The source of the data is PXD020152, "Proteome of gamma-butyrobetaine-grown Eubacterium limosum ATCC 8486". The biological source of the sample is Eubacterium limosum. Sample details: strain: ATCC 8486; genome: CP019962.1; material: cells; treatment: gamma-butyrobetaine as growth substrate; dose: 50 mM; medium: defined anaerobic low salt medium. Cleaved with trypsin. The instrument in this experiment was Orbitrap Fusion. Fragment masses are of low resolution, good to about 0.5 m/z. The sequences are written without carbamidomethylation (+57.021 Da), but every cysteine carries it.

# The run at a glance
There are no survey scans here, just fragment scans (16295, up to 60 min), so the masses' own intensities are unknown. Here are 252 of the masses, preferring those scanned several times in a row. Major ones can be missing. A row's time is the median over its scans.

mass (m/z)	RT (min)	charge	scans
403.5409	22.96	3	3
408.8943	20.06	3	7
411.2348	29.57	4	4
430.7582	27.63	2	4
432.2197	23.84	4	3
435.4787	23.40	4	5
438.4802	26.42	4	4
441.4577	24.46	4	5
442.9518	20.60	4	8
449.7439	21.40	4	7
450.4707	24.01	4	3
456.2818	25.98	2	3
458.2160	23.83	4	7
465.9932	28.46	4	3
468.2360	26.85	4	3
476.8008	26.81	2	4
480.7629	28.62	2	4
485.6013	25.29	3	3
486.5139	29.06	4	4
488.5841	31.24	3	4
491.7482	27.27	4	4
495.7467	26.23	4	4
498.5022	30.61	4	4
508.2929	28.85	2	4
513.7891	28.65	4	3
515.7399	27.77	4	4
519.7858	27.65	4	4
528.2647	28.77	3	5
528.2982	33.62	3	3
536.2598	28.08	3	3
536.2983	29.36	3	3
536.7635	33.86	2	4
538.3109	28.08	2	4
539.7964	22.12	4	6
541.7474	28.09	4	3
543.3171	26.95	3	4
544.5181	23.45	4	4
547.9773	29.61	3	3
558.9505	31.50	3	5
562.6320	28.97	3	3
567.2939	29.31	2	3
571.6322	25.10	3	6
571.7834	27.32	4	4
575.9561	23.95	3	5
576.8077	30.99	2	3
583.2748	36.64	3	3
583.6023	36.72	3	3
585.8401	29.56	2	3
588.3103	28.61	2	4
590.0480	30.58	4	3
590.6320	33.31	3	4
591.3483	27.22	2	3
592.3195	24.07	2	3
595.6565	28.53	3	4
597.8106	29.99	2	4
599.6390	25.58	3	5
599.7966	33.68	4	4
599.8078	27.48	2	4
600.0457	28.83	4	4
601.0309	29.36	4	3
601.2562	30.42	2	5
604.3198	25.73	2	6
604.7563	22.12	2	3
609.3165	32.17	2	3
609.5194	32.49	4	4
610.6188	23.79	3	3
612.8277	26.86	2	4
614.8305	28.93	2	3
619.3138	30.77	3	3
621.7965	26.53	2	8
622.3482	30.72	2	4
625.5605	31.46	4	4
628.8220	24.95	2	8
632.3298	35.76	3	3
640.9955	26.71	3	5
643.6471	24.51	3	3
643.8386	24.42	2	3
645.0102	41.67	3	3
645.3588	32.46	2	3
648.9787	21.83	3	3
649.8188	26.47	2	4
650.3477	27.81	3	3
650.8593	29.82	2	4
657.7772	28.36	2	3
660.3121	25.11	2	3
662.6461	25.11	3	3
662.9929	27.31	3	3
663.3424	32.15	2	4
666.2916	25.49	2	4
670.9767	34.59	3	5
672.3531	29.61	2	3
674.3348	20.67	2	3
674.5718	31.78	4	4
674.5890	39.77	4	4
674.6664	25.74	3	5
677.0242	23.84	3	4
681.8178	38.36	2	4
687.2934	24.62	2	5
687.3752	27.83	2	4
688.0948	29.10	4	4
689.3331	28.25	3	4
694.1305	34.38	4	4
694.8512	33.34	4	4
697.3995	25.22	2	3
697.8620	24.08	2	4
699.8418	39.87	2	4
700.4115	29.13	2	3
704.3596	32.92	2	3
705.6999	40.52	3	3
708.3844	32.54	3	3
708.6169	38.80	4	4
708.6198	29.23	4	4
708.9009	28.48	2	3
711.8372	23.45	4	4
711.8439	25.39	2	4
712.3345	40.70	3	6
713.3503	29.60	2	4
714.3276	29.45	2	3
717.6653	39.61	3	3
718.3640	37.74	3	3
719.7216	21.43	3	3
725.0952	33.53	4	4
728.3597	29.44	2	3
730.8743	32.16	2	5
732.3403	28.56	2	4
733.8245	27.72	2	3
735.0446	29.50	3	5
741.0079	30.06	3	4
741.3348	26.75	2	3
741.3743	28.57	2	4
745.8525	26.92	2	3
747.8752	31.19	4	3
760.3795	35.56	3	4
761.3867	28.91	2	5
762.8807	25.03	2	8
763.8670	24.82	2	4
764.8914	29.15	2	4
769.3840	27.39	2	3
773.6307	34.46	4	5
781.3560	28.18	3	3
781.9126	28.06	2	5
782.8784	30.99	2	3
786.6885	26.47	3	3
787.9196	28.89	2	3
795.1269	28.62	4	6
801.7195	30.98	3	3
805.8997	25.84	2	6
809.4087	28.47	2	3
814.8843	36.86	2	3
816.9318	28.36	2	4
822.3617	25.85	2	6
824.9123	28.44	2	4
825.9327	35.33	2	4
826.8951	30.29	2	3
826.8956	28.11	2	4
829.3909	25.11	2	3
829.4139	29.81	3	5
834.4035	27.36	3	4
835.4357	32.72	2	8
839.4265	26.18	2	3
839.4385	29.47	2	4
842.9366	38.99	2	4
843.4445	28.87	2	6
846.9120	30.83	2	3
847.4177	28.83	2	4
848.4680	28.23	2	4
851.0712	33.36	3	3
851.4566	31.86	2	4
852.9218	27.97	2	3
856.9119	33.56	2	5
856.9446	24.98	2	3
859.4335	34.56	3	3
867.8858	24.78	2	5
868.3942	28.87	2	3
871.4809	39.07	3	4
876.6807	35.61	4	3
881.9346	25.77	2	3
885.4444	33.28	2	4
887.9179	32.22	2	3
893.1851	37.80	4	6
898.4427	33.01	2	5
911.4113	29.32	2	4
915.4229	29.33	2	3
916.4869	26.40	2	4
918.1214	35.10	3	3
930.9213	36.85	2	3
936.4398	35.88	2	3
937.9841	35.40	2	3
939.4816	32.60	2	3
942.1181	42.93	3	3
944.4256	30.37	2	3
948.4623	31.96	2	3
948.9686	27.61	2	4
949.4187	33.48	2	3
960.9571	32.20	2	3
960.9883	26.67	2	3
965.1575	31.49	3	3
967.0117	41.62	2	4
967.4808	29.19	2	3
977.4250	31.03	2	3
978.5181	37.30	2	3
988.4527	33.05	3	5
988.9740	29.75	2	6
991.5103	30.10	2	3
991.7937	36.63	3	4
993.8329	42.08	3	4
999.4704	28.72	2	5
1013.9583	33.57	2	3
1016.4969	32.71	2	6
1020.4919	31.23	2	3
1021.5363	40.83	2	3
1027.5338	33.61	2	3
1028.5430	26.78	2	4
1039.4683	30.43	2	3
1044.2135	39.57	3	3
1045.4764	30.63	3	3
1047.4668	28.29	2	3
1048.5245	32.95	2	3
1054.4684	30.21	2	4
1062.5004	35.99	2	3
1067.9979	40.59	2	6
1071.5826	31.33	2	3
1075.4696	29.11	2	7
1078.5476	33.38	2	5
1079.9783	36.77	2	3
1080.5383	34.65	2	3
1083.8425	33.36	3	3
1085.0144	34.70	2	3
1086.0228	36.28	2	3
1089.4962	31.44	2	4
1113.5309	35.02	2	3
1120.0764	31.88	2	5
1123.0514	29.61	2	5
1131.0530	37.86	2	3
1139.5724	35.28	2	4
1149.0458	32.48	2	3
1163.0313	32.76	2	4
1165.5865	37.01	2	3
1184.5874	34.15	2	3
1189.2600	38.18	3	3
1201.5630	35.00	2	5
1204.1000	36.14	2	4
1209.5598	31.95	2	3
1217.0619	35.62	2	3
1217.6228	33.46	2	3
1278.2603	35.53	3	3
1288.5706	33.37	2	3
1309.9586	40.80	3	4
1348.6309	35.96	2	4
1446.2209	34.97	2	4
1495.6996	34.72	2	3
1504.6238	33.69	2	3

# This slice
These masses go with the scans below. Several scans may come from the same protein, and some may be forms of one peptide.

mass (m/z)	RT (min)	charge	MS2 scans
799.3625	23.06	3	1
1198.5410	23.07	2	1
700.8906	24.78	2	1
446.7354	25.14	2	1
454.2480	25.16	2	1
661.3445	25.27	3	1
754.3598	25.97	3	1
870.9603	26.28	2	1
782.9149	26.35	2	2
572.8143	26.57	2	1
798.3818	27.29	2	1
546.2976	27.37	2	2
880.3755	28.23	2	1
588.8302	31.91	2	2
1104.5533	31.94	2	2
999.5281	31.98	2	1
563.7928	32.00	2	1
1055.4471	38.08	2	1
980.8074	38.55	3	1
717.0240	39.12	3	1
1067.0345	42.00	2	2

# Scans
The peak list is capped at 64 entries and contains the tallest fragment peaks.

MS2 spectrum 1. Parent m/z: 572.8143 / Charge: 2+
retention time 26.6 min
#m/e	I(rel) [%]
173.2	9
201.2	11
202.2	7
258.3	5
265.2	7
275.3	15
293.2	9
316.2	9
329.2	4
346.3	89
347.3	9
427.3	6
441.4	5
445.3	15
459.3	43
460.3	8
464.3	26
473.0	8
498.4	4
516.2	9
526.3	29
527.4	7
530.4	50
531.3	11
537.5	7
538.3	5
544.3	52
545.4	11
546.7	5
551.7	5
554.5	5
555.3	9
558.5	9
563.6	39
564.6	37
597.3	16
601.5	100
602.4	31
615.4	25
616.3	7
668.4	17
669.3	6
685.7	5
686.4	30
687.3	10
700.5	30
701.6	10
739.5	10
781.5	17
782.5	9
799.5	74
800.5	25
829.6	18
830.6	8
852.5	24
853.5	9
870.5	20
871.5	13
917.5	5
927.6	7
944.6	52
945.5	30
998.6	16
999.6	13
Possible sequences:
1. SLDEVAAIAQK	firm, 99%
From: Dihydroxyacetone kinase subunit DhaK (PTZ04_15435, A0ABT5URR0)
Peaks accounted for: 173.2 (a2) | 201.2 (b2) | 258.3 (y2-NH3) | 275.3 (y2) | 316.2 (b3) | 329.2 (y3-NH3) | 346.3 (y3) | 427.3 (b4-H2O) | 441.4 (y4-H2O) | 445.3 (b4) | 459.3 (y4) | 460.3 (y4+i) | 473.0 (y9²⁺) | 526.3 (b5-H2O) | 527.4 (b5-H2O+i) | 530.4 (y5) | 531.3 (y5+i) | 544.3 (b5) | 545.4 (b5+i) | 563.6 (precursor-H2O²⁺) | 597.3 (b6-H2O) | 601.5 (y6) | 602.4 (y6+i) | 615.4 (b6) | 616.3 (b6+i) | 668.4 (b7-H2O) | 669.3 (b7-H2O+i) | 686.4 (b7) | 687.3 (b7+i) | 700.5 (y7) | 701.6 (y7+i) | 781.5 (b8-H2O) | 782.5 (b8-H2O+i) | 799.5 (b8) | 800.5 (b8+i) | 829.6 (y8) | 830.6 (y8+i) | 852.5 (b9-H2O) | 853.5 (b9-H2O+i) | 870.5 (b9) | 871.5 (b9+i) | 927.6 (y9-NH3) | 944.6 (y9) | 945.5 (y9+i) | 998.6 (b10) | 999.6 (b10+i)

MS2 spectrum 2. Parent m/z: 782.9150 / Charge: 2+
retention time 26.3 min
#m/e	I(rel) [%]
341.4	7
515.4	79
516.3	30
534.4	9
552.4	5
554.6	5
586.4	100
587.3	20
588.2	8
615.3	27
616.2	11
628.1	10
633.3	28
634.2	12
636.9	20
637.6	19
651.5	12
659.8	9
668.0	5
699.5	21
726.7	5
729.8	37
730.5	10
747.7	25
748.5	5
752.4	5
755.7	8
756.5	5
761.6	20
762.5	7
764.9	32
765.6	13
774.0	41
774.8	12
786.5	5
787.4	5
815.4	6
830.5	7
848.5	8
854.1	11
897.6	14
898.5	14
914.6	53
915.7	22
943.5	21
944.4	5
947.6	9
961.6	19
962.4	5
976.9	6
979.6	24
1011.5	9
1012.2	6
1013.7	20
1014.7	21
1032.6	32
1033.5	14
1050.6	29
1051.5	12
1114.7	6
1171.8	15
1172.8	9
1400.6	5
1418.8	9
Possible sequences:
1. EYTGTVQSIAPTAVK	firm, 99%
From: YknX-like beta-barrel domain-containing protein (B2M23_15260, A0AAC9QW81)
Peaks accounted for: 341.4 (y7-H2O²⁺) | 515.4 (y5) | 516.3 (y5+i) | 534.4 (b5-H2O) | 552.4 (b5) | 586.4 (y6) | 587.3 (y6+i) | 628.1 (y13-H2O²⁺) | 633.3 (b6-H2O) | 634.2 (b6-H2O+i) | 636.9 (y13²⁺) | 651.5 (b6) | 699.5 (y7) | 774.0 (precursor-H2O²⁺) | 786.5 (y8) | 848.5 (b8-H2O) | 897.6 (y9-NH3) | 914.6 (y9) | 915.7 (y9+i) | 961.6 (b9-H2O) | 979.6 (b9) | 1013.7 (y10) | 1032.6 (b10-H2O) | 1033.5 (b10-H2O+i) | 1050.6 (b10) | 1051.5 (b10+i) | 1114.7 (y11) | 1171.8 (y12) | 1172.8 (y12+i) | 1418.8 (b14)

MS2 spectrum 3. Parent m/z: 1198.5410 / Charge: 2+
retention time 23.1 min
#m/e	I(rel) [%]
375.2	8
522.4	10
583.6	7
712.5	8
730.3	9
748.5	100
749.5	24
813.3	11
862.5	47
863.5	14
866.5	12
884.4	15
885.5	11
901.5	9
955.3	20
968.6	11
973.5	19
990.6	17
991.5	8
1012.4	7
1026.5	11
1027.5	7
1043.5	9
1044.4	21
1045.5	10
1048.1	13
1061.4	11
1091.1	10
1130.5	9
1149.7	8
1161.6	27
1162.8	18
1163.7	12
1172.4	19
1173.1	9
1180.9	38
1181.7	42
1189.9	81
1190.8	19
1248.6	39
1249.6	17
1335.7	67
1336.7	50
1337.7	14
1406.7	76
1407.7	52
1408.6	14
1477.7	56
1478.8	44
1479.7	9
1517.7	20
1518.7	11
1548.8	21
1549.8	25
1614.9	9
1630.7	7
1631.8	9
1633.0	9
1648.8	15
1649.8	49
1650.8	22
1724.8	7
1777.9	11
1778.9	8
Possible sequences:
1. QSSASGTGATAAASSGNQNPEFEAR	firm, 99%
From: YknX-like beta-barrel domain-containing protein (B2M23_15260, A0AAC9QW81)
Peaks accounted for: 375.2 (y3) | 522.4 (y4) | 730.3 (b9-NH3) | 748.5 (y6) | 749.5 (y6+i) | 862.5 (y7) | 863.5 (y7+i) | 901.5 (b11-H2O) | 968.6 (y20²⁺) | 973.5 (b12-NH3 or y8-NH3) | 990.6 (y8 or b12) | 1012.4 (y21²⁺) | 1043.5 (b13-H2O) | 1044.4 (b13-NH3) | 1045.5 (b13-NH3+i) | 1061.4 (b13) | 1091.1 (y23²⁺) | 1130.5 (b14-H2O) | 1161.6 (y10) | 1189.9 (precursor-H2O²⁺) | 1248.6 (y11) | 1249.6 (y11+i) | 1335.7 (y12) | 1336.7 (y12+i) | 1406.7 (y13) | 1407.7 (y13+i) | 1477.7 (y14) | 1478.8 (y14+i) | 1517.7 (b18-NH3) | 1518.7 (b18-NH3+i) | 1548.8 (y15) | 1549.8 (y15+i) | 1630.7 (b19-H2O) | 1631.8 (b19-NH3 or y16-H2O) | 1648.8 (b19) | 1649.8 (y16) | 1650.8 (y16+i) | 1777.9 (y18) | 1778.9 (y18+i)

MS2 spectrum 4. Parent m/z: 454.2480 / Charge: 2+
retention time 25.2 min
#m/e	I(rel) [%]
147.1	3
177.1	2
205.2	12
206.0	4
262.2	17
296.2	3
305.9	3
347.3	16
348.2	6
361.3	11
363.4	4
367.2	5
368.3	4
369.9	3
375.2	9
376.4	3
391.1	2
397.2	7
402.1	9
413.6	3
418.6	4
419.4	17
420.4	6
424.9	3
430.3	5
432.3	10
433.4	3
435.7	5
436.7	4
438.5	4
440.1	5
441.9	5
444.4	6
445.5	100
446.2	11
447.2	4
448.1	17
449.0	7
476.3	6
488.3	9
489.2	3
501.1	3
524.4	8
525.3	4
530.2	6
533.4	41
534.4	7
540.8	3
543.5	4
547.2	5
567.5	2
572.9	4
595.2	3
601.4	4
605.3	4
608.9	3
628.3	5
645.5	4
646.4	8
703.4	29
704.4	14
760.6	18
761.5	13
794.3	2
Possible sequences:
1. FGGLTAVDK	firm, 99%
From: ABC transporter ATP-binding protein (B2M23_08755, A0AAC9QU35)
Peaks accounted for: 147.1 (y1) | 177.1 (a2) | 205.2 (b2) | 262.2 (y2 or b3) | 361.3 (y3) | 375.2 (b4) | 432.3 (y4) | 433.4 (y4+i) | 445.5 (precursor-H2O²⁺) | 476.3 (b5) | 533.4 (y5) | 534.4 (y5+i) | 646.4 (y6 or b7) | 703.4 (y7) | 704.4 (y7+i) | 760.6 (y8)

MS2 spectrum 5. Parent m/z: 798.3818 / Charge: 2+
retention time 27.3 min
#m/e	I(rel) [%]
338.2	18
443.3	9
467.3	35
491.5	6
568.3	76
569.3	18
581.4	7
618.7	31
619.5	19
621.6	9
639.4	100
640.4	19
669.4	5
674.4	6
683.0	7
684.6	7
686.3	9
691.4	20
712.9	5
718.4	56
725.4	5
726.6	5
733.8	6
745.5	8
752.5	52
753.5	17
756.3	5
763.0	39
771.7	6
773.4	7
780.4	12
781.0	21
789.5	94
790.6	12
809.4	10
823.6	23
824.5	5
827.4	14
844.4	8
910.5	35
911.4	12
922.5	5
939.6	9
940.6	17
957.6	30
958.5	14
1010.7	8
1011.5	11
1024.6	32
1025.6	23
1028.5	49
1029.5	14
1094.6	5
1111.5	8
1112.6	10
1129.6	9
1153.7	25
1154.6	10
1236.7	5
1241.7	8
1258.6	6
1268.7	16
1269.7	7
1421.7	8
Possible sequences:
1. VDIDENSALATEYR	firm, 99%
From: Thioredoxin (trxA, A0AAC9QRG8)
Peaks accounted for: 338.2 (y2) | 443.3 (b4) | 467.3 (y3) | 568.3 (y4) | 569.3 (y4+i) | 639.4 (y5) | 640.4 (y5+i) | 669.4 (b6-NH3) | 686.3 (b6) | 691.4 (y12²⁺) | 745.5 (a7) | 752.5 (y6) | 753.5 (y6+i) | 756.3 (b7-NH3) | 773.4 (b7) | 789.5 (precursor-H2O²⁺) | 823.6 (y7) | 824.5 (y7+i) | 827.4 (b8-NH3) | 844.4 (b8) | 910.5 (y8) | 911.4 (y8+i) | 939.6 (b9-H2O) | 940.6 (b9-NH3) | 957.6 (b9) | 958.5 (b9+i) | 1011.5 (b10-NH3) | 1024.6 (y9) | 1025.6 (y9+i) | 1028.5 (b10) | 1029.5 (b10+i) | 1111.5 (b11-H2O) | 1112.6 (b11-NH3) | 1129.6 (b11) | 1153.7 (y10) | 1154.6 (y10+i) | 1241.7 (b12-NH3) | 1258.6 (b12) | 1268.7 (y11) | 1269.7 (y11+i) | 1421.7 (b13)

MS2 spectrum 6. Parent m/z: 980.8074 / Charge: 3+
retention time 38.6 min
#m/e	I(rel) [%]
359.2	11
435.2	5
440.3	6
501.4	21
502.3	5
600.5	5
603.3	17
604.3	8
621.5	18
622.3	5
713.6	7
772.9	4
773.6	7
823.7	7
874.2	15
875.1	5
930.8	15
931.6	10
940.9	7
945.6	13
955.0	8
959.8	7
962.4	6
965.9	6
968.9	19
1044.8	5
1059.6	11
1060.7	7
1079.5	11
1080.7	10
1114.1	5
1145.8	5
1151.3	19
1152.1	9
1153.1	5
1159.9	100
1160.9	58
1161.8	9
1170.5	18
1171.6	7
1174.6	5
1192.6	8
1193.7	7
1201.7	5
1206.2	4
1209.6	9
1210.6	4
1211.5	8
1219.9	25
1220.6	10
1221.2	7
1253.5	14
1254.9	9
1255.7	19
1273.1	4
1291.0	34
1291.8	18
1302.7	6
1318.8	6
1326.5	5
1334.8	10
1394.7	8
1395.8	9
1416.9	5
Possible sequences:
1. N[Deamidated]GVYSVPFDVLTTGANNESCVLVAADPK selected as M+2	good, 90%
From: YknX-like beta-barrel domain-containing protein (B2M23_15260, A0AAC9QW81)
Peaks accounted for: 359.2 (y3) | 435.2 (b4) | 501.4 (y5) | 502.3 (y5+i) | 600.5 (y6) | 603.3 (b6-H2O) | 621.5 (b6) | 622.3 (b6+i) | 713.6 (y7) | 772.9 (y15²⁺) | 823.7 (y16²⁺) | 874.2 (y17²⁺) | 930.8 (y18²⁺) | 962.4 (b9-H2O) | 1059.6 (y10) | 1060.7 (y10+i) | 1079.5 (b10) | 1159.9 (y22²⁺) | 1170.5 (y11-H2O or b22²⁺) | 1174.6 (b11-H2O) | 1192.6 (b11) | 1193.7 (b11+i) | 1209.6 (y23²⁺) | 1219.9 (b23²⁺) | 1291.0 (b25²⁺) | 1302.7 (y12) | 1394.7 (b13)

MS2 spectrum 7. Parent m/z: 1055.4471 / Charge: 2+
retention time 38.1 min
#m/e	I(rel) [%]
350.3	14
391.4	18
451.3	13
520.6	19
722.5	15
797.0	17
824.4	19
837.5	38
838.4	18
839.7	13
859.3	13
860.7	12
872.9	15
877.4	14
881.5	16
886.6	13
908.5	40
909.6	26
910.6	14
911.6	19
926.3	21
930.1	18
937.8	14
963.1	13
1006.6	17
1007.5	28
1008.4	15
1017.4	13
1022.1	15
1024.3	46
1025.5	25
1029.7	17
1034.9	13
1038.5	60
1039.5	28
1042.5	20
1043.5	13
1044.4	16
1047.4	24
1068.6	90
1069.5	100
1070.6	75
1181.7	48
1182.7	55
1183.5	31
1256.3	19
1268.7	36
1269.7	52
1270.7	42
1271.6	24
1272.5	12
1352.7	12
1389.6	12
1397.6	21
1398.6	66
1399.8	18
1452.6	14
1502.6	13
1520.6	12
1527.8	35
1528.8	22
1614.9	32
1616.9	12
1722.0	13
Possible sequences:
1. EGYFSEESLCADMAEMLK	firm, 99%
From: Alanine racemase (B2M23_14200, A0AAC9QVW3)
Peaks accounted for: 350.3 (b3) | 391.4 (y3) | 722.5 (y6) | 824.4 (b7-H2O) | 837.5 (y7) | 838.4 (y7+i) | 908.5 (y8) | 909.6 (y8+i) | 911.6 (b8-H2O) | 1042.5 (b9) | 1043.5 (b9+i) | 1068.6 (y9) | 1181.7 (y10) | 1268.7 (y11) | 1397.6 (y12)

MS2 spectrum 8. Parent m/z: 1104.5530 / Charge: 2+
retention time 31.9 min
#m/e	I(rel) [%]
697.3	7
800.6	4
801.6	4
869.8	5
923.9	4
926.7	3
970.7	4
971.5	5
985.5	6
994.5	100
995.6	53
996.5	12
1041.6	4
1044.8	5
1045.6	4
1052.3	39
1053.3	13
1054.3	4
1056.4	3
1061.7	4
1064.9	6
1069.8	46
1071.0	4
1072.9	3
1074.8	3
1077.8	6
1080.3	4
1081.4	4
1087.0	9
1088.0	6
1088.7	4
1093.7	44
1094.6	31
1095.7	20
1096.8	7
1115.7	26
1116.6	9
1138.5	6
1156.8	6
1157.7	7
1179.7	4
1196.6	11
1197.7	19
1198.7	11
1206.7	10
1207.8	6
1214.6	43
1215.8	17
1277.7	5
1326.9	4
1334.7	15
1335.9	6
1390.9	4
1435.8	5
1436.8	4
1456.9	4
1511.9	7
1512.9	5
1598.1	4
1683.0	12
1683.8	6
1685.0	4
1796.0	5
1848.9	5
Possible sequences:
1. GIGANLSCTGAIVPTVETYER	good, 90%
From: Alanine racemase (B2M23_14200, A0AAC9QVW3)
Peaks accounted for: 697.3 (y5) | 985.5 (b11-NH3) | 994.5 (y8) | 995.6 (y8+i) | 1093.7 (y9) | 1094.6 (y9+i) | 1115.7 (b12) | 1116.6 (b12+i) | 1196.6 (b13-H2O) | 1197.7 (b13-NH3) | 1198.7 (b13-NH3+i) | 1206.7 (y10) | 1207.8 (y10+i) | 1214.6 (b13) | 1215.8 (b13+i) | 1277.7 (y11) | 1334.7 (y12) | 1335.9 (y12+i) | 1435.8 (y13) | 1436.8 (y13+i) | 1511.9 (b16) | 1512.9 (b16+i) | 1683.0 (y15) | 1683.8 (y15+i) | 1796.0 (y16)

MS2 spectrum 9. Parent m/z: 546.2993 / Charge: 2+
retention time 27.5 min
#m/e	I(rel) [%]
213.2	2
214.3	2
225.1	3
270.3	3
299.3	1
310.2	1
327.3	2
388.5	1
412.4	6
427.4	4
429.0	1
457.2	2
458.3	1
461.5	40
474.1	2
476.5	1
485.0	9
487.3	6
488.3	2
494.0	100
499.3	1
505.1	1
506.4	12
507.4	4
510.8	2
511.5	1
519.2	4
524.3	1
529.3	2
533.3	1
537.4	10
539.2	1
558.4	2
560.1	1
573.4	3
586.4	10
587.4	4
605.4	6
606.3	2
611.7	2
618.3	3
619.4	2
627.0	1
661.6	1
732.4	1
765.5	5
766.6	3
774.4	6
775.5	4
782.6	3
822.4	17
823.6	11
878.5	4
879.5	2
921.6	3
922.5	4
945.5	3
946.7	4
Possible sequences:
1. GLVGCVPVYK	firm, 99%
From: Dihydroxyacetone kinase subunit DhaK (PTZ04_15435, A0ABT5URR0)
Peaks accounted for: 270.3 (b3) | 327.3 (b4) | 461.5 (y8²⁺) | 487.3 (b5) | 506.4 (y4) | 507.4 (y4+i) | 537.4 (precursor-H2O²⁺) | 586.4 (b6) | 605.4 (y5) | 606.3 (y5+i) | 765.5 (y6) | 766.6 (y6+i) | 782.6 (b8) | 822.4 (y7) | 823.6 (y7+i) | 921.6 (y8) | 945.5 (b9)

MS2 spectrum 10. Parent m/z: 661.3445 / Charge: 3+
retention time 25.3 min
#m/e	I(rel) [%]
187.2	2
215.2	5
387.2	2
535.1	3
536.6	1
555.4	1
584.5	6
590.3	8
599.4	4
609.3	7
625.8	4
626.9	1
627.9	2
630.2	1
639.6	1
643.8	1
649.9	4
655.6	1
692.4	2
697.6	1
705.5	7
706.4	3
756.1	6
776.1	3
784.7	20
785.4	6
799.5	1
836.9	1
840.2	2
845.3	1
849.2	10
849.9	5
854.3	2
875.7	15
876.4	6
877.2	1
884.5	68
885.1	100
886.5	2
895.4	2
Possible sequences:
1. TIAEGTPDEIKNNPDVIR	firm, 99%
From: ABC transporter ATP-binding protein (B2M23_08755, A0AAC9QU35)
Peaks accounted for: 187.2 (a2) | 215.2 (b2) | 535.1 (y9²⁺) | 590.3 (y16³⁺ or y10-H2O²⁺) | 705.5 (y12²⁺) | 756.1 (y13²⁺) | 784.7 (y14²⁺) | 785.4 (b8) | 849.2 (y15²⁺) | 875.7 (y16-H2O²⁺) | 884.5 (y16²⁺)

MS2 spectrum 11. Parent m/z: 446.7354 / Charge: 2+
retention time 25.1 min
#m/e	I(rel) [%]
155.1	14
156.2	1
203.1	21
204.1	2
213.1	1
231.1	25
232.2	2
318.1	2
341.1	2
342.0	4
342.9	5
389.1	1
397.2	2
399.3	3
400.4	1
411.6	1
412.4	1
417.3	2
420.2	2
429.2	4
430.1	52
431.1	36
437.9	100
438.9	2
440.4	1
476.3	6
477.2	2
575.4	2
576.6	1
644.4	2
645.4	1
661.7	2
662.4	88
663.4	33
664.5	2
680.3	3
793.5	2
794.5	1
Possible sequences:
1. VMSVPTMK	firm, 98%
From: Thioredoxin (trxA, A0AAC9QRG8)
Peaks accounted for: 203.1 (a2) | 231.1 (b2) | 399.3 (b4-H2O) | 437.9 (precursor-H2O²⁺) | 476.3 (y4) | 477.2 (y4+i) | 662.4 (y6) | 663.4 (y6+i) | 793.5 (y7) | 794.5 (y7+i)

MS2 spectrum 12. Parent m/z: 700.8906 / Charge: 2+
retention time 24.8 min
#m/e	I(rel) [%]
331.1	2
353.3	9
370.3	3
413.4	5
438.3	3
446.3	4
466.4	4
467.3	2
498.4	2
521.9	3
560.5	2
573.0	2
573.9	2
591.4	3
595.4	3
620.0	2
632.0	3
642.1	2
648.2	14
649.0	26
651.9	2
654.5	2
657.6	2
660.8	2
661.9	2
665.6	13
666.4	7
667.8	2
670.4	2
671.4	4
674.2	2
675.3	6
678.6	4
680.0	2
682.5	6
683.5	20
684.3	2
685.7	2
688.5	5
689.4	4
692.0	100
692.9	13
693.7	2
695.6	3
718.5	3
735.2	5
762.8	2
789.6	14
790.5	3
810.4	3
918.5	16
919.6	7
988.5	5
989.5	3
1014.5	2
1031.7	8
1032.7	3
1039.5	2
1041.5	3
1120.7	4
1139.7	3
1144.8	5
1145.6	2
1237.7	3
Possible sequences:
1. QQILENTQTVVK	firm, 99%
From: Alanine racemase (B2M23_14200, A0AAC9QVW3)
Peaks accounted for: 353.3 (b3-NH3) | 370.3 (b3) | 446.3 (y4) | 466.4 (b4-NH3) | 595.4 (b5-NH3) | 692.0 (precursor-H2O²⁺) | 789.6 (y7) | 790.5 (y7+i) | 810.4 (b7-NH3) | 918.5 (y8) | 919.6 (y8+i) | 1031.7 (y9) | 1032.7 (y9+i) | 1039.5 (b9-NH3) | 1144.8 (y10) | 1145.6 (y10+i) | 1237.7 (b11-NH3)

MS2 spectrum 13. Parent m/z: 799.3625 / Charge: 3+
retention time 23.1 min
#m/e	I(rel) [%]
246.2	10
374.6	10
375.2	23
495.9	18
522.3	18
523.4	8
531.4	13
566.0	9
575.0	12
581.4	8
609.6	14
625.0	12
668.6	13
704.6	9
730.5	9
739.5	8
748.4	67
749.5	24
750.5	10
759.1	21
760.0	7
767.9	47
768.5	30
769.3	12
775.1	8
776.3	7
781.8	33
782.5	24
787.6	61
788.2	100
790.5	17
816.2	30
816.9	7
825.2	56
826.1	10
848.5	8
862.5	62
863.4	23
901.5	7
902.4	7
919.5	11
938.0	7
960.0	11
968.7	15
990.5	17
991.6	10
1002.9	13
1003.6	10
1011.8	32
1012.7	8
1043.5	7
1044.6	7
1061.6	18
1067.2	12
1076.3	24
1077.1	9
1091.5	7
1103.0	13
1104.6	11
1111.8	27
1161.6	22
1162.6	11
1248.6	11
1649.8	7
The same neutral mass as scan 3, at another charge and at about the same time. Shared peaks include scan 3's y4, y6, y7, y10, y11, y16, y20²⁺ and y23²⁺.
Possible sequences:
1. QSSASGTGATAAASSGNQNPEFEAR	firm, 99%
From: YknX-like beta-barrel domain-containing protein (B2M23_15260, A0AAC9QW81)
Peaks accounted for: 246.2 (y2) | 375.2 (y3) | 495.9 (b12²⁺ or y8²⁺) | 522.3 (y4) | 523.4 (y4+i) | 531.4 (b13²⁺) | 566.0 (b14-H2O²⁺) | 575.0 (b14²⁺) | 581.4 (y10²⁺) | 609.6 (b15-H2O²⁺) | 625.0 (y11²⁺) | 668.6 (y12²⁺) | 739.5 (y14²⁺) | 748.4 (y6) | 749.5 (y6+i) | 759.1 (b18-H2O²⁺) | 767.9 (b18²⁺) | 775.1 (y15²⁺) | 816.2 (b19-H2O²⁺) | 825.2 (b19²⁺ or y16²⁺) | 848.5 (b10) | 862.5 (y7) | 863.4 (y7+i) | 901.5 (b11-H2O) | 902.4 (b11-NH3) | 919.5 (b11) | 938.0 (b21²⁺) | 968.7 (y20²⁺) | 990.5 (y8 or b12) | 1011.8 (b22²⁺ or y21²⁺) | 1043.5 (b13-H2O) | 1061.6 (b13) | 1067.2 (b23-H2O²⁺) | 1076.3 (b23²⁺) | 1091.5 (y23²⁺) | 1104.6 (y9) | 1111.8 (b24²⁺) | 1161.6 (y10) | 1162.6 (y10+i) | 1248.6 (y11) | 1649.8 (y16)

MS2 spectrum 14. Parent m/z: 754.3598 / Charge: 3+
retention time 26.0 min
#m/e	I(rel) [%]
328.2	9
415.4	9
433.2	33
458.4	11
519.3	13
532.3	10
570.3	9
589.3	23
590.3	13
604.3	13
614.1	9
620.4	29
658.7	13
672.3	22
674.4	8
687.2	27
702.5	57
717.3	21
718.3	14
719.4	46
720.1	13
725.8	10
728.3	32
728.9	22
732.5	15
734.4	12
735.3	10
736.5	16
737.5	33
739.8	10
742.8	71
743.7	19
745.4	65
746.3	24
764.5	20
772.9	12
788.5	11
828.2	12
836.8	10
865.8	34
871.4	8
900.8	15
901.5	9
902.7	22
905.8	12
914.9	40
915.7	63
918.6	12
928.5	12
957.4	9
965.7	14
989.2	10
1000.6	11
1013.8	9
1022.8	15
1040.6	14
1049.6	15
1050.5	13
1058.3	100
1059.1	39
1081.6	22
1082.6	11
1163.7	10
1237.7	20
Possible sequences:
1. VGDSVTLQQAGDNSTAQGVTNAQ	good, 90%
From: YknX-like beta-barrel domain-containing protein (B2M23_15260, A0AAC9QW81)
Peaks accounted for: 433.2 (y4) | 458.4 (b5) | 532.3 (y5) | 589.3 (y6) | 672.3 (b7) | 717.3 (y7) | 728.3 (b15-H2O²⁺) | 737.5 (b15²⁺) | 772.9 (b16²⁺) | 788.5 (y8) | 865.8 (b18²⁺) | 871.4 (y9-H2O) | 914.9 (b19²⁺) | 928.5 (b9) | 965.7 (b20²⁺) | 1022.8 (b21²⁺) | 1058.3 (b22²⁺)

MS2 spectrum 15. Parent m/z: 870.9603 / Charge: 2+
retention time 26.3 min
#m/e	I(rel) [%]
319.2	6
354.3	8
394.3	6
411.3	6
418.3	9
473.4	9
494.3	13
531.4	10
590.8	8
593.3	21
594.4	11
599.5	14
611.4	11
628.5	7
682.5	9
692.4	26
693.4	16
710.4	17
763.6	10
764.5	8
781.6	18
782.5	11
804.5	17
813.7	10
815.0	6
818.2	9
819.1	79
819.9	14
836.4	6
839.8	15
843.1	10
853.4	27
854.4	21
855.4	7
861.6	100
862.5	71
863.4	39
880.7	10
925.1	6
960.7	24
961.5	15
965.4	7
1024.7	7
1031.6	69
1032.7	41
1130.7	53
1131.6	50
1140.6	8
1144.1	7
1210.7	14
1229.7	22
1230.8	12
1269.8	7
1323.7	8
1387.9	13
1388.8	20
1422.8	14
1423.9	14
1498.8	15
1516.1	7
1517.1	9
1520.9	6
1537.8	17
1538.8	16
Possible sequences:
1. PQQGTVVAVGSGEIVDGK	firm, 99%
From: Co-chaperonin GroES (groES, A0AAC9W3J5)
Peaks accounted for: 319.2 (y3) | 354.3 (b3) | 394.3 (b4-NH3) | 411.3 (b4) | 418.3 (y4) | 494.3 (b5-H2O) | 531.4 (y5) | 593.3 (b6-H2O) | 611.4 (b6) | 682.5 (a7) | 692.4 (b7-H2O) | 710.4 (b7) | 781.6 (b8) | 782.5 (b8+i) | 804.5 (y8) | 861.6 (y9) | 880.7 (b9) | 960.7 (y10) | 961.5 (y10+i) | 1024.7 (b11) | 1031.6 (y11) | 1032.7 (y11+i) | 1130.7 (y12) | 1210.7 (b13) | 1229.7 (y13) | 1230.8 (y13+i) | 1323.7 (b14) | 1387.9 (y15) | 1422.8 (b15) | 1423.9 (b15+i) | 1498.8 (y16-NH3) | 1516.1 (y16) | 1520.9 (b16-NH3) | 1537.8 (b16) | 1538.8 (b16+i)

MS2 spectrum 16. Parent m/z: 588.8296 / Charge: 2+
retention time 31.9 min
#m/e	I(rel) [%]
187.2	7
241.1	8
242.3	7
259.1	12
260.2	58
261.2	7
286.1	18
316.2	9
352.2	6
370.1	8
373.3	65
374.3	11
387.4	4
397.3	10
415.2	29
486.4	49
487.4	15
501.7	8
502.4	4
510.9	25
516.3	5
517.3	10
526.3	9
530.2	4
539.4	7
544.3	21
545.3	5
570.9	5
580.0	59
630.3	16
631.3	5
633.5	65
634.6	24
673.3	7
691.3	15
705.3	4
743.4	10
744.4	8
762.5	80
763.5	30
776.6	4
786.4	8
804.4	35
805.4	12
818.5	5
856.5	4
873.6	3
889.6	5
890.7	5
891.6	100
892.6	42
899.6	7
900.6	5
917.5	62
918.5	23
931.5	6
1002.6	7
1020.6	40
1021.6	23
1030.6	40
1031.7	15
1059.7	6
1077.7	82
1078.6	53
Possible sequences:
1. VGEEEFLILK	firm, 99%
From: Co-chaperonin GroES (groES, A0AAC9W3J5)
Peaks accounted for: 260.2 (y2) | 286.1 (b3) | 373.3 (y3) | 374.3 (y3+i) | 387.4 (a4) | 397.3 (b4-H2O) | 415.2 (b4) | 486.4 (y4) | 487.4 (y4+i) | 510.9 (y8²⁺) | 516.3 (a5) | 526.3 (b5-H2O) | 539.4 (y9²⁺) | 544.3 (b5) | 545.3 (b5+i) | 580.0 (precursor-H2O²⁺) | 633.5 (y5) | 634.6 (y5+i) | 673.3 (b6-H2O) | 691.3 (b6) | 762.5 (y6) | 763.5 (y6+i) | 786.4 (b7-H2O) | 804.4 (b7) | 805.4 (b7+i) | 873.6 (y7-H2O) | 889.6 (a8) | 891.6 (y7) | 892.6 (y7+i) | 899.6 (b8-H2O) | 900.6 (b8-H2O+i) | 917.5 (b8) | 918.5 (b8+i) | 1020.6 (y8) | 1021.6 (y8+i) | 1030.6 (b9) | 1031.7 (b9+i) | 1059.7 (y9-H2O) | 1077.7 (y9) | 1078.6 (y9+i)

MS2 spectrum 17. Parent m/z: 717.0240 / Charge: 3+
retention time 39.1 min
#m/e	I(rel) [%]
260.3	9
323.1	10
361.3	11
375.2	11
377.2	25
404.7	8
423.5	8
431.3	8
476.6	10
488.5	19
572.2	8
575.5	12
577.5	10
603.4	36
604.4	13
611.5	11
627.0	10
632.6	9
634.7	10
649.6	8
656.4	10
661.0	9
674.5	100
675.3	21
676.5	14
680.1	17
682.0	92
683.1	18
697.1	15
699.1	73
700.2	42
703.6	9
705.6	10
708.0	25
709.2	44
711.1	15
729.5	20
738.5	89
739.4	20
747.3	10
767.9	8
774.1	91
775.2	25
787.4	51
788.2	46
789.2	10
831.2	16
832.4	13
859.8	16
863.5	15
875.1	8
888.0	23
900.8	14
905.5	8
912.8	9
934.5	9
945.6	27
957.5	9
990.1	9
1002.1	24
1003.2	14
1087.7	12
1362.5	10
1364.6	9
Possible sequences:
1. SADETAVIM[Oxidation]ADELIADLDLK	firm, 99%
From: Dihydroxyacetone kinase subunit DhaK (PTZ04_15435, A0ABT5URR0)
Peaks accounted for: 260.3 (y2) | 375.2 (y3) | 488.5 (y4) | 575.5 (b6) | 603.4 (y5) | 604.4 (y5+i) | 656.4 (y6-H2O or b7-H2O) | 674.5 (y6) | 675.3 (y6+i) | 682.0 (y12²⁺ or b13²⁺) | 729.5 (b14-H2O²⁺ or y13-H2O²⁺) | 738.5 (y13²⁺ or b14²⁺) | 774.1 (b15²⁺) | 787.4 (y7 or b8) | 888.0 (b17²⁺) | 900.8 (y8) | 934.5 (b9) | 945.6 (b18²⁺) | 1002.1 (b19²⁺) | 1362.5 (b13 or y12)

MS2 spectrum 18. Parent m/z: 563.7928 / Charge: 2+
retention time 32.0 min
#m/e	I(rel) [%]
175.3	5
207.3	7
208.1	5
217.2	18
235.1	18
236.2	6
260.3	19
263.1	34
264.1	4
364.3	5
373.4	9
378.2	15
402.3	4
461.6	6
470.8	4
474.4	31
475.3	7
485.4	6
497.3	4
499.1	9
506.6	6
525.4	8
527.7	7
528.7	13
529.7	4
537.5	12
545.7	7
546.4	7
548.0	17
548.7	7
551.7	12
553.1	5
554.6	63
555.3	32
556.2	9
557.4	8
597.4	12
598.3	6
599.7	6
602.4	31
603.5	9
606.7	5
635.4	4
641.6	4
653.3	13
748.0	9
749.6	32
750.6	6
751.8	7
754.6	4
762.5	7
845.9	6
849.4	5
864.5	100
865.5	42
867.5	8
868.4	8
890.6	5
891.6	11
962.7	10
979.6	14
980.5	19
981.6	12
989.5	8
Possible sequences:
1. FDDFQTLLK	firm, 99%
From: Alanine racemase (B2M23_14200, A0AAC9QVW3)
Peaks accounted for: 235.1 (a2) | 260.3 (y2) | 263.1 (b2) | 373.4 (y3) | 378.2 (b3) | 474.4 (y4) | 475.3 (y4+i) | 497.3 (a4) | 525.4 (b4) | 554.6 (precursor-H2O²⁺) | 602.4 (y5) | 603.5 (y5+i) | 635.4 (b5-H2O) | 653.3 (b5) | 749.6 (y6) | 750.6 (y6+i) | 849.4 (b7-H2O) | 864.5 (y7) | 865.5 (y7+i) | 867.5 (b7) | 979.6 (y8) | 980.5 (b8) | 981.6 (b8+i)

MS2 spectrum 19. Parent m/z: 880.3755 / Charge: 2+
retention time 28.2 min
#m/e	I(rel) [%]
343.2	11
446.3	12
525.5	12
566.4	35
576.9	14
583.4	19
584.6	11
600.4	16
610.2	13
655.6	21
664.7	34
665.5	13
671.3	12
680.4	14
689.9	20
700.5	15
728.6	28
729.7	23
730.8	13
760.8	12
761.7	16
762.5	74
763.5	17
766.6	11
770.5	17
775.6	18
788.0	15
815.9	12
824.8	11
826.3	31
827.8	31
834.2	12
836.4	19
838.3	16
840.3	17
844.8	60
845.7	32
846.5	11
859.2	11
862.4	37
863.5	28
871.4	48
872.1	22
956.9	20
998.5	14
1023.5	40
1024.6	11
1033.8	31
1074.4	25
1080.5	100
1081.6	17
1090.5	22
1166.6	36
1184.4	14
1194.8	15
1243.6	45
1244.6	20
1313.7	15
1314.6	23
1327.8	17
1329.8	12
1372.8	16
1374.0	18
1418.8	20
Possible sequences:
1. IGCDAYGCTPVFEDR	firm, 99%
From: Alanine racemase (B2M23_14200, A0AAC9QVW3)
Peaks accounted for: 446.3 (b4) | 566.4 (y4) | 680.4 (b6) | 762.5 (y6) | 763.5 (y6+i) | 863.5 (y7) | 871.4 (precursor-H2O²⁺) | 998.5 (b9) | 1023.5 (y8) | 1024.6 (y8+i) | 1080.5 (y9) | 1081.6 (y9+i) | 1243.6 (y10) | 1244.6 (y10+i) | 1314.6 (y11)

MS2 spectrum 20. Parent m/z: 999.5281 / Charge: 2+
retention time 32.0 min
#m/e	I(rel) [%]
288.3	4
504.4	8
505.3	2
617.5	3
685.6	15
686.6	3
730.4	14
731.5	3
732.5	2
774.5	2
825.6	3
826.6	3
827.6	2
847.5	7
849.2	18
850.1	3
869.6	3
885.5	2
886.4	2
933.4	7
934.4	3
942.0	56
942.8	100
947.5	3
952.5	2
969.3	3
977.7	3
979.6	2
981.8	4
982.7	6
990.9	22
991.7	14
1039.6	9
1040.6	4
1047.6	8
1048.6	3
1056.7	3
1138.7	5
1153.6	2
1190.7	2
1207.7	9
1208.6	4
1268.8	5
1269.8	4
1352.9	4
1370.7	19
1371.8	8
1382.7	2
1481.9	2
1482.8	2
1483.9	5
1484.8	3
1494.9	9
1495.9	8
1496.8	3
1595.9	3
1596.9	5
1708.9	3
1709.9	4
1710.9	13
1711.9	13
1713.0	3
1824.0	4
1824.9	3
Possible sequences:
1. DGEVVETLVGLRPESELR	firm, 99%
From: Thioredoxin (trxA, A0AAC9QRG8)
Peaks accounted for: 288.3 (y2) | 504.4 (y4) | 505.3 (y4+i) | 685.6 (y12²⁺) | 730.4 (b7 or y6) | 825.6 (b8-H2O) | 849.2 (y15²⁺) | 869.6 (y7-NH3) | 942.0 (y17²⁺) | 982.7 (y8-NH3) | 990.9 (precursor-H2O²⁺) | 1039.6 (y9-NH3) | 1040.6 (y9-NH3+i) | 1056.7 (y9) | 1138.7 (y10-NH3) | 1481.9 (y13-NH3) | 1482.8 (y13-NH3+i) | 1494.9 (b14) | 1495.9 (b14+i) | 1710.9 (b16) | 1711.9 (b16+i) | 1824.0 (b17) | 1824.9 (b17+i)

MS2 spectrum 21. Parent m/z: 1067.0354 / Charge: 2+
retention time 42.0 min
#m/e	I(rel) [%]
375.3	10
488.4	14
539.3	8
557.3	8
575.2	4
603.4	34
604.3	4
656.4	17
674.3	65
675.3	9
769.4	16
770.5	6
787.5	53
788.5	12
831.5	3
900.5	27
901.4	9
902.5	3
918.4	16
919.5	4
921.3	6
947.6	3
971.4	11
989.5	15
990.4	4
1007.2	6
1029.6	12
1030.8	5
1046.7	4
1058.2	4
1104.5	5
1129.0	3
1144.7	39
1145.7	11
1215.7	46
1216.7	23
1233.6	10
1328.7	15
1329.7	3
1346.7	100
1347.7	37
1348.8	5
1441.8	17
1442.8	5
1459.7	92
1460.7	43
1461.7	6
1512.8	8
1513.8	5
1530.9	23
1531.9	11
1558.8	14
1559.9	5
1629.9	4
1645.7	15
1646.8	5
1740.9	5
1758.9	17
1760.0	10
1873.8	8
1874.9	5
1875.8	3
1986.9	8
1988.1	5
Against scan 17, the neutral mass is about 15.99 Da lighter. The peaks in common include scan 17's b6, y3, y4 and y5. Shifted by that mass: scan 17's b9 to 918.4.
Possible sequences:
1. SADETAVIMADELIADLDLK	firm, 99%
From: Dihydroxyacetone kinase subunit DhaK (PTZ04_15435, A0ABT5URR0)
Peaks accounted for: 375.3 (y3) | 488.4 (y4) | 557.3 (b6-H2O) | 575.2 (b6) | 603.4 (y5) | 604.3 (y5+i) | 656.4 (y6-H2O or b7-H2O) | 674.3 (b7 or y6) | 769.4 (b8-H2O or y7-H2O) | 787.5 (y7) | 788.5 (y7+i) | 900.5 (y8 or b9-H2O) | 918.4 (b9) | 919.5 (b9+i) | 971.4 (b10-H2O) | 989.5 (b10) | 990.4 (b10+i) | 1029.6 (y9) | 1030.8 (y9+i) | 1058.2 (precursor-H2O²⁺) | 1104.5 (b11) | 1144.7 (y10) | 1145.7 (y10+i) | 1215.7 (y11) | 1216.7 (y11+i) | 1233.6 (b12) | 1328.7 (y12-H2O or b13-H2O) | 1346.7 (y12 or b13) | 1441.8 (y13-H2O or b14-H2O) | 1459.7 (y13 or b14) | 1512.8 (b15-H2O) | 1530.9 (b15) | 1531.9 (b15+i) | 1558.8 (y14) | 1559.9 (y14+i) | 1629.9 (y15) | 1645.7 (b16) | 1646.8 (b16+i) | 1740.9 (b17-H2O) | 1758.9 (b17) | 1760.0 (b17+i) | 1873.8 (b18) | 1874.9 (b18+i) | 1986.9 (b19) | 1988.1 (b19+i)

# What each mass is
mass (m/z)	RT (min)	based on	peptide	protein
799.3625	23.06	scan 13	QSSASGTGATAAASSGNQNPEFEAR	YknX-like beta-barrel domain-containing protein (A0AAC9QW81)
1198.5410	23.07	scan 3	QSSASGTGATAAASSGNQNPEFEAR	YknX-like beta-barrel domain-containing protein (A0AAC9QW81)
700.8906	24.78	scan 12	QQILENTQTVVK	Alanine racemase (A0AAC9QVW3)
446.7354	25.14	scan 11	VMSVPTMK	trxA
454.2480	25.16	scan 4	FGGLTAVDK	ABC transporter ATP-binding protein (A0AAC9QU35)
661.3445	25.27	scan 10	TIAEGTPDEIKNNPDVIR	ABC transporter ATP-binding protein (A0AAC9QU35)
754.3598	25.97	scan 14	VGDSVTLQQAGDNSTAQGVTNAQ	YknX-like beta-barrel domain-containing protein (A0AAC9QW81)
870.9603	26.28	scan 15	PQQGTVVAVGSGEIVDGK	groES
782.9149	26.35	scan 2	EYTGTVQSIAPTAVK	YknX-like beta-barrel domain-containing protein (A0AAC9QW81)
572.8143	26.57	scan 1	SLDEVAAIAQK	Dihydroxyacetone kinase subunit DhaK (A0ABT5URR0)
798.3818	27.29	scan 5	VDIDENSALATEYR	trxA
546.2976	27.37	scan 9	GLVGCVPVYK	Dihydroxyacetone kinase subunit DhaK (A0ABT5URR0)
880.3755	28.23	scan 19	IGCDAYGCTPVFEDR	Alanine racemase (A0AAC9QVW3)
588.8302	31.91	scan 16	VGEEEFLILK	groES
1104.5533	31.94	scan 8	GIGANLSCTGAIVPTVETYER	Alanine racemase (A0AAC9QVW3)
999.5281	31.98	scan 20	DGEVVETLVGLRPESELR	trxA
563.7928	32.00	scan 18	FDDFQTLLK	Alanine racemase (A0AAC9QVW3)
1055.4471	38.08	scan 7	EGYFSEESLCADMAEMLK	Alanine racemase (A0AAC9QVW3)
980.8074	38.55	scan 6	N[Deamidated]GVYSVPFDVLTTGANNESCVLVAADPK selected as M+2	YknX-like beta-barrel domain-containing protein (A0AAC9QW81)
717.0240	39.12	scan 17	SADETAVIM[Oxidation]ADELIADLDLK	Dihydroxyacetone kinase subunit DhaK (A0ABT5URR0)
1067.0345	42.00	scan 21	SADETAVIMADELIADLDLK	Dihydroxyacetone kinase subunit DhaK (A0ABT5URR0)

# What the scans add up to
- Scans 1, 9, 17 and 21: 3 peptides of Dihydroxyacetone kinase subunit DhaK (PTZ04_15435, A0ABT5URR0). These scans cover residues 151-160, 171-181 and 232-251 of its 332 residues.
- Scans 2, 3, 6, 13 and 14: 4 peptides of YknX-like beta-barrel domain-containing protein (B2M23_15260, A0AAC9QW81). These scans cover residues 167-206, 232-259 and 302-324 of its 324 residues.
- Scans 4 and 10: 2 peptides of ABC transporter ATP-binding protein (B2M23_08755, A0AAC9QU35). These scans cover residues 13-21 and 230-247 of its 252 residues.
- Scans 5, 11 and 20: 3 peptides of Thioredoxin (trxA, A0AAC9QRG8). These scans cover residues 56-77 and 81-98 of its 107 residues.
- Scans 7, 8, 12, 18 and 19: 5 peptides of Alanine racemase (B2M23_14200, A0AAC9QVW3). These scans cover residues 10-21, 129-146, 154-183 and 262-276 of its 353 residues.
- Scans 15 and 16: 2 peptides of Co-chaperonin GroES (groES, A0AAC9W3J5). These scans cover residues 35-52 and 76-85 of its 94 residues.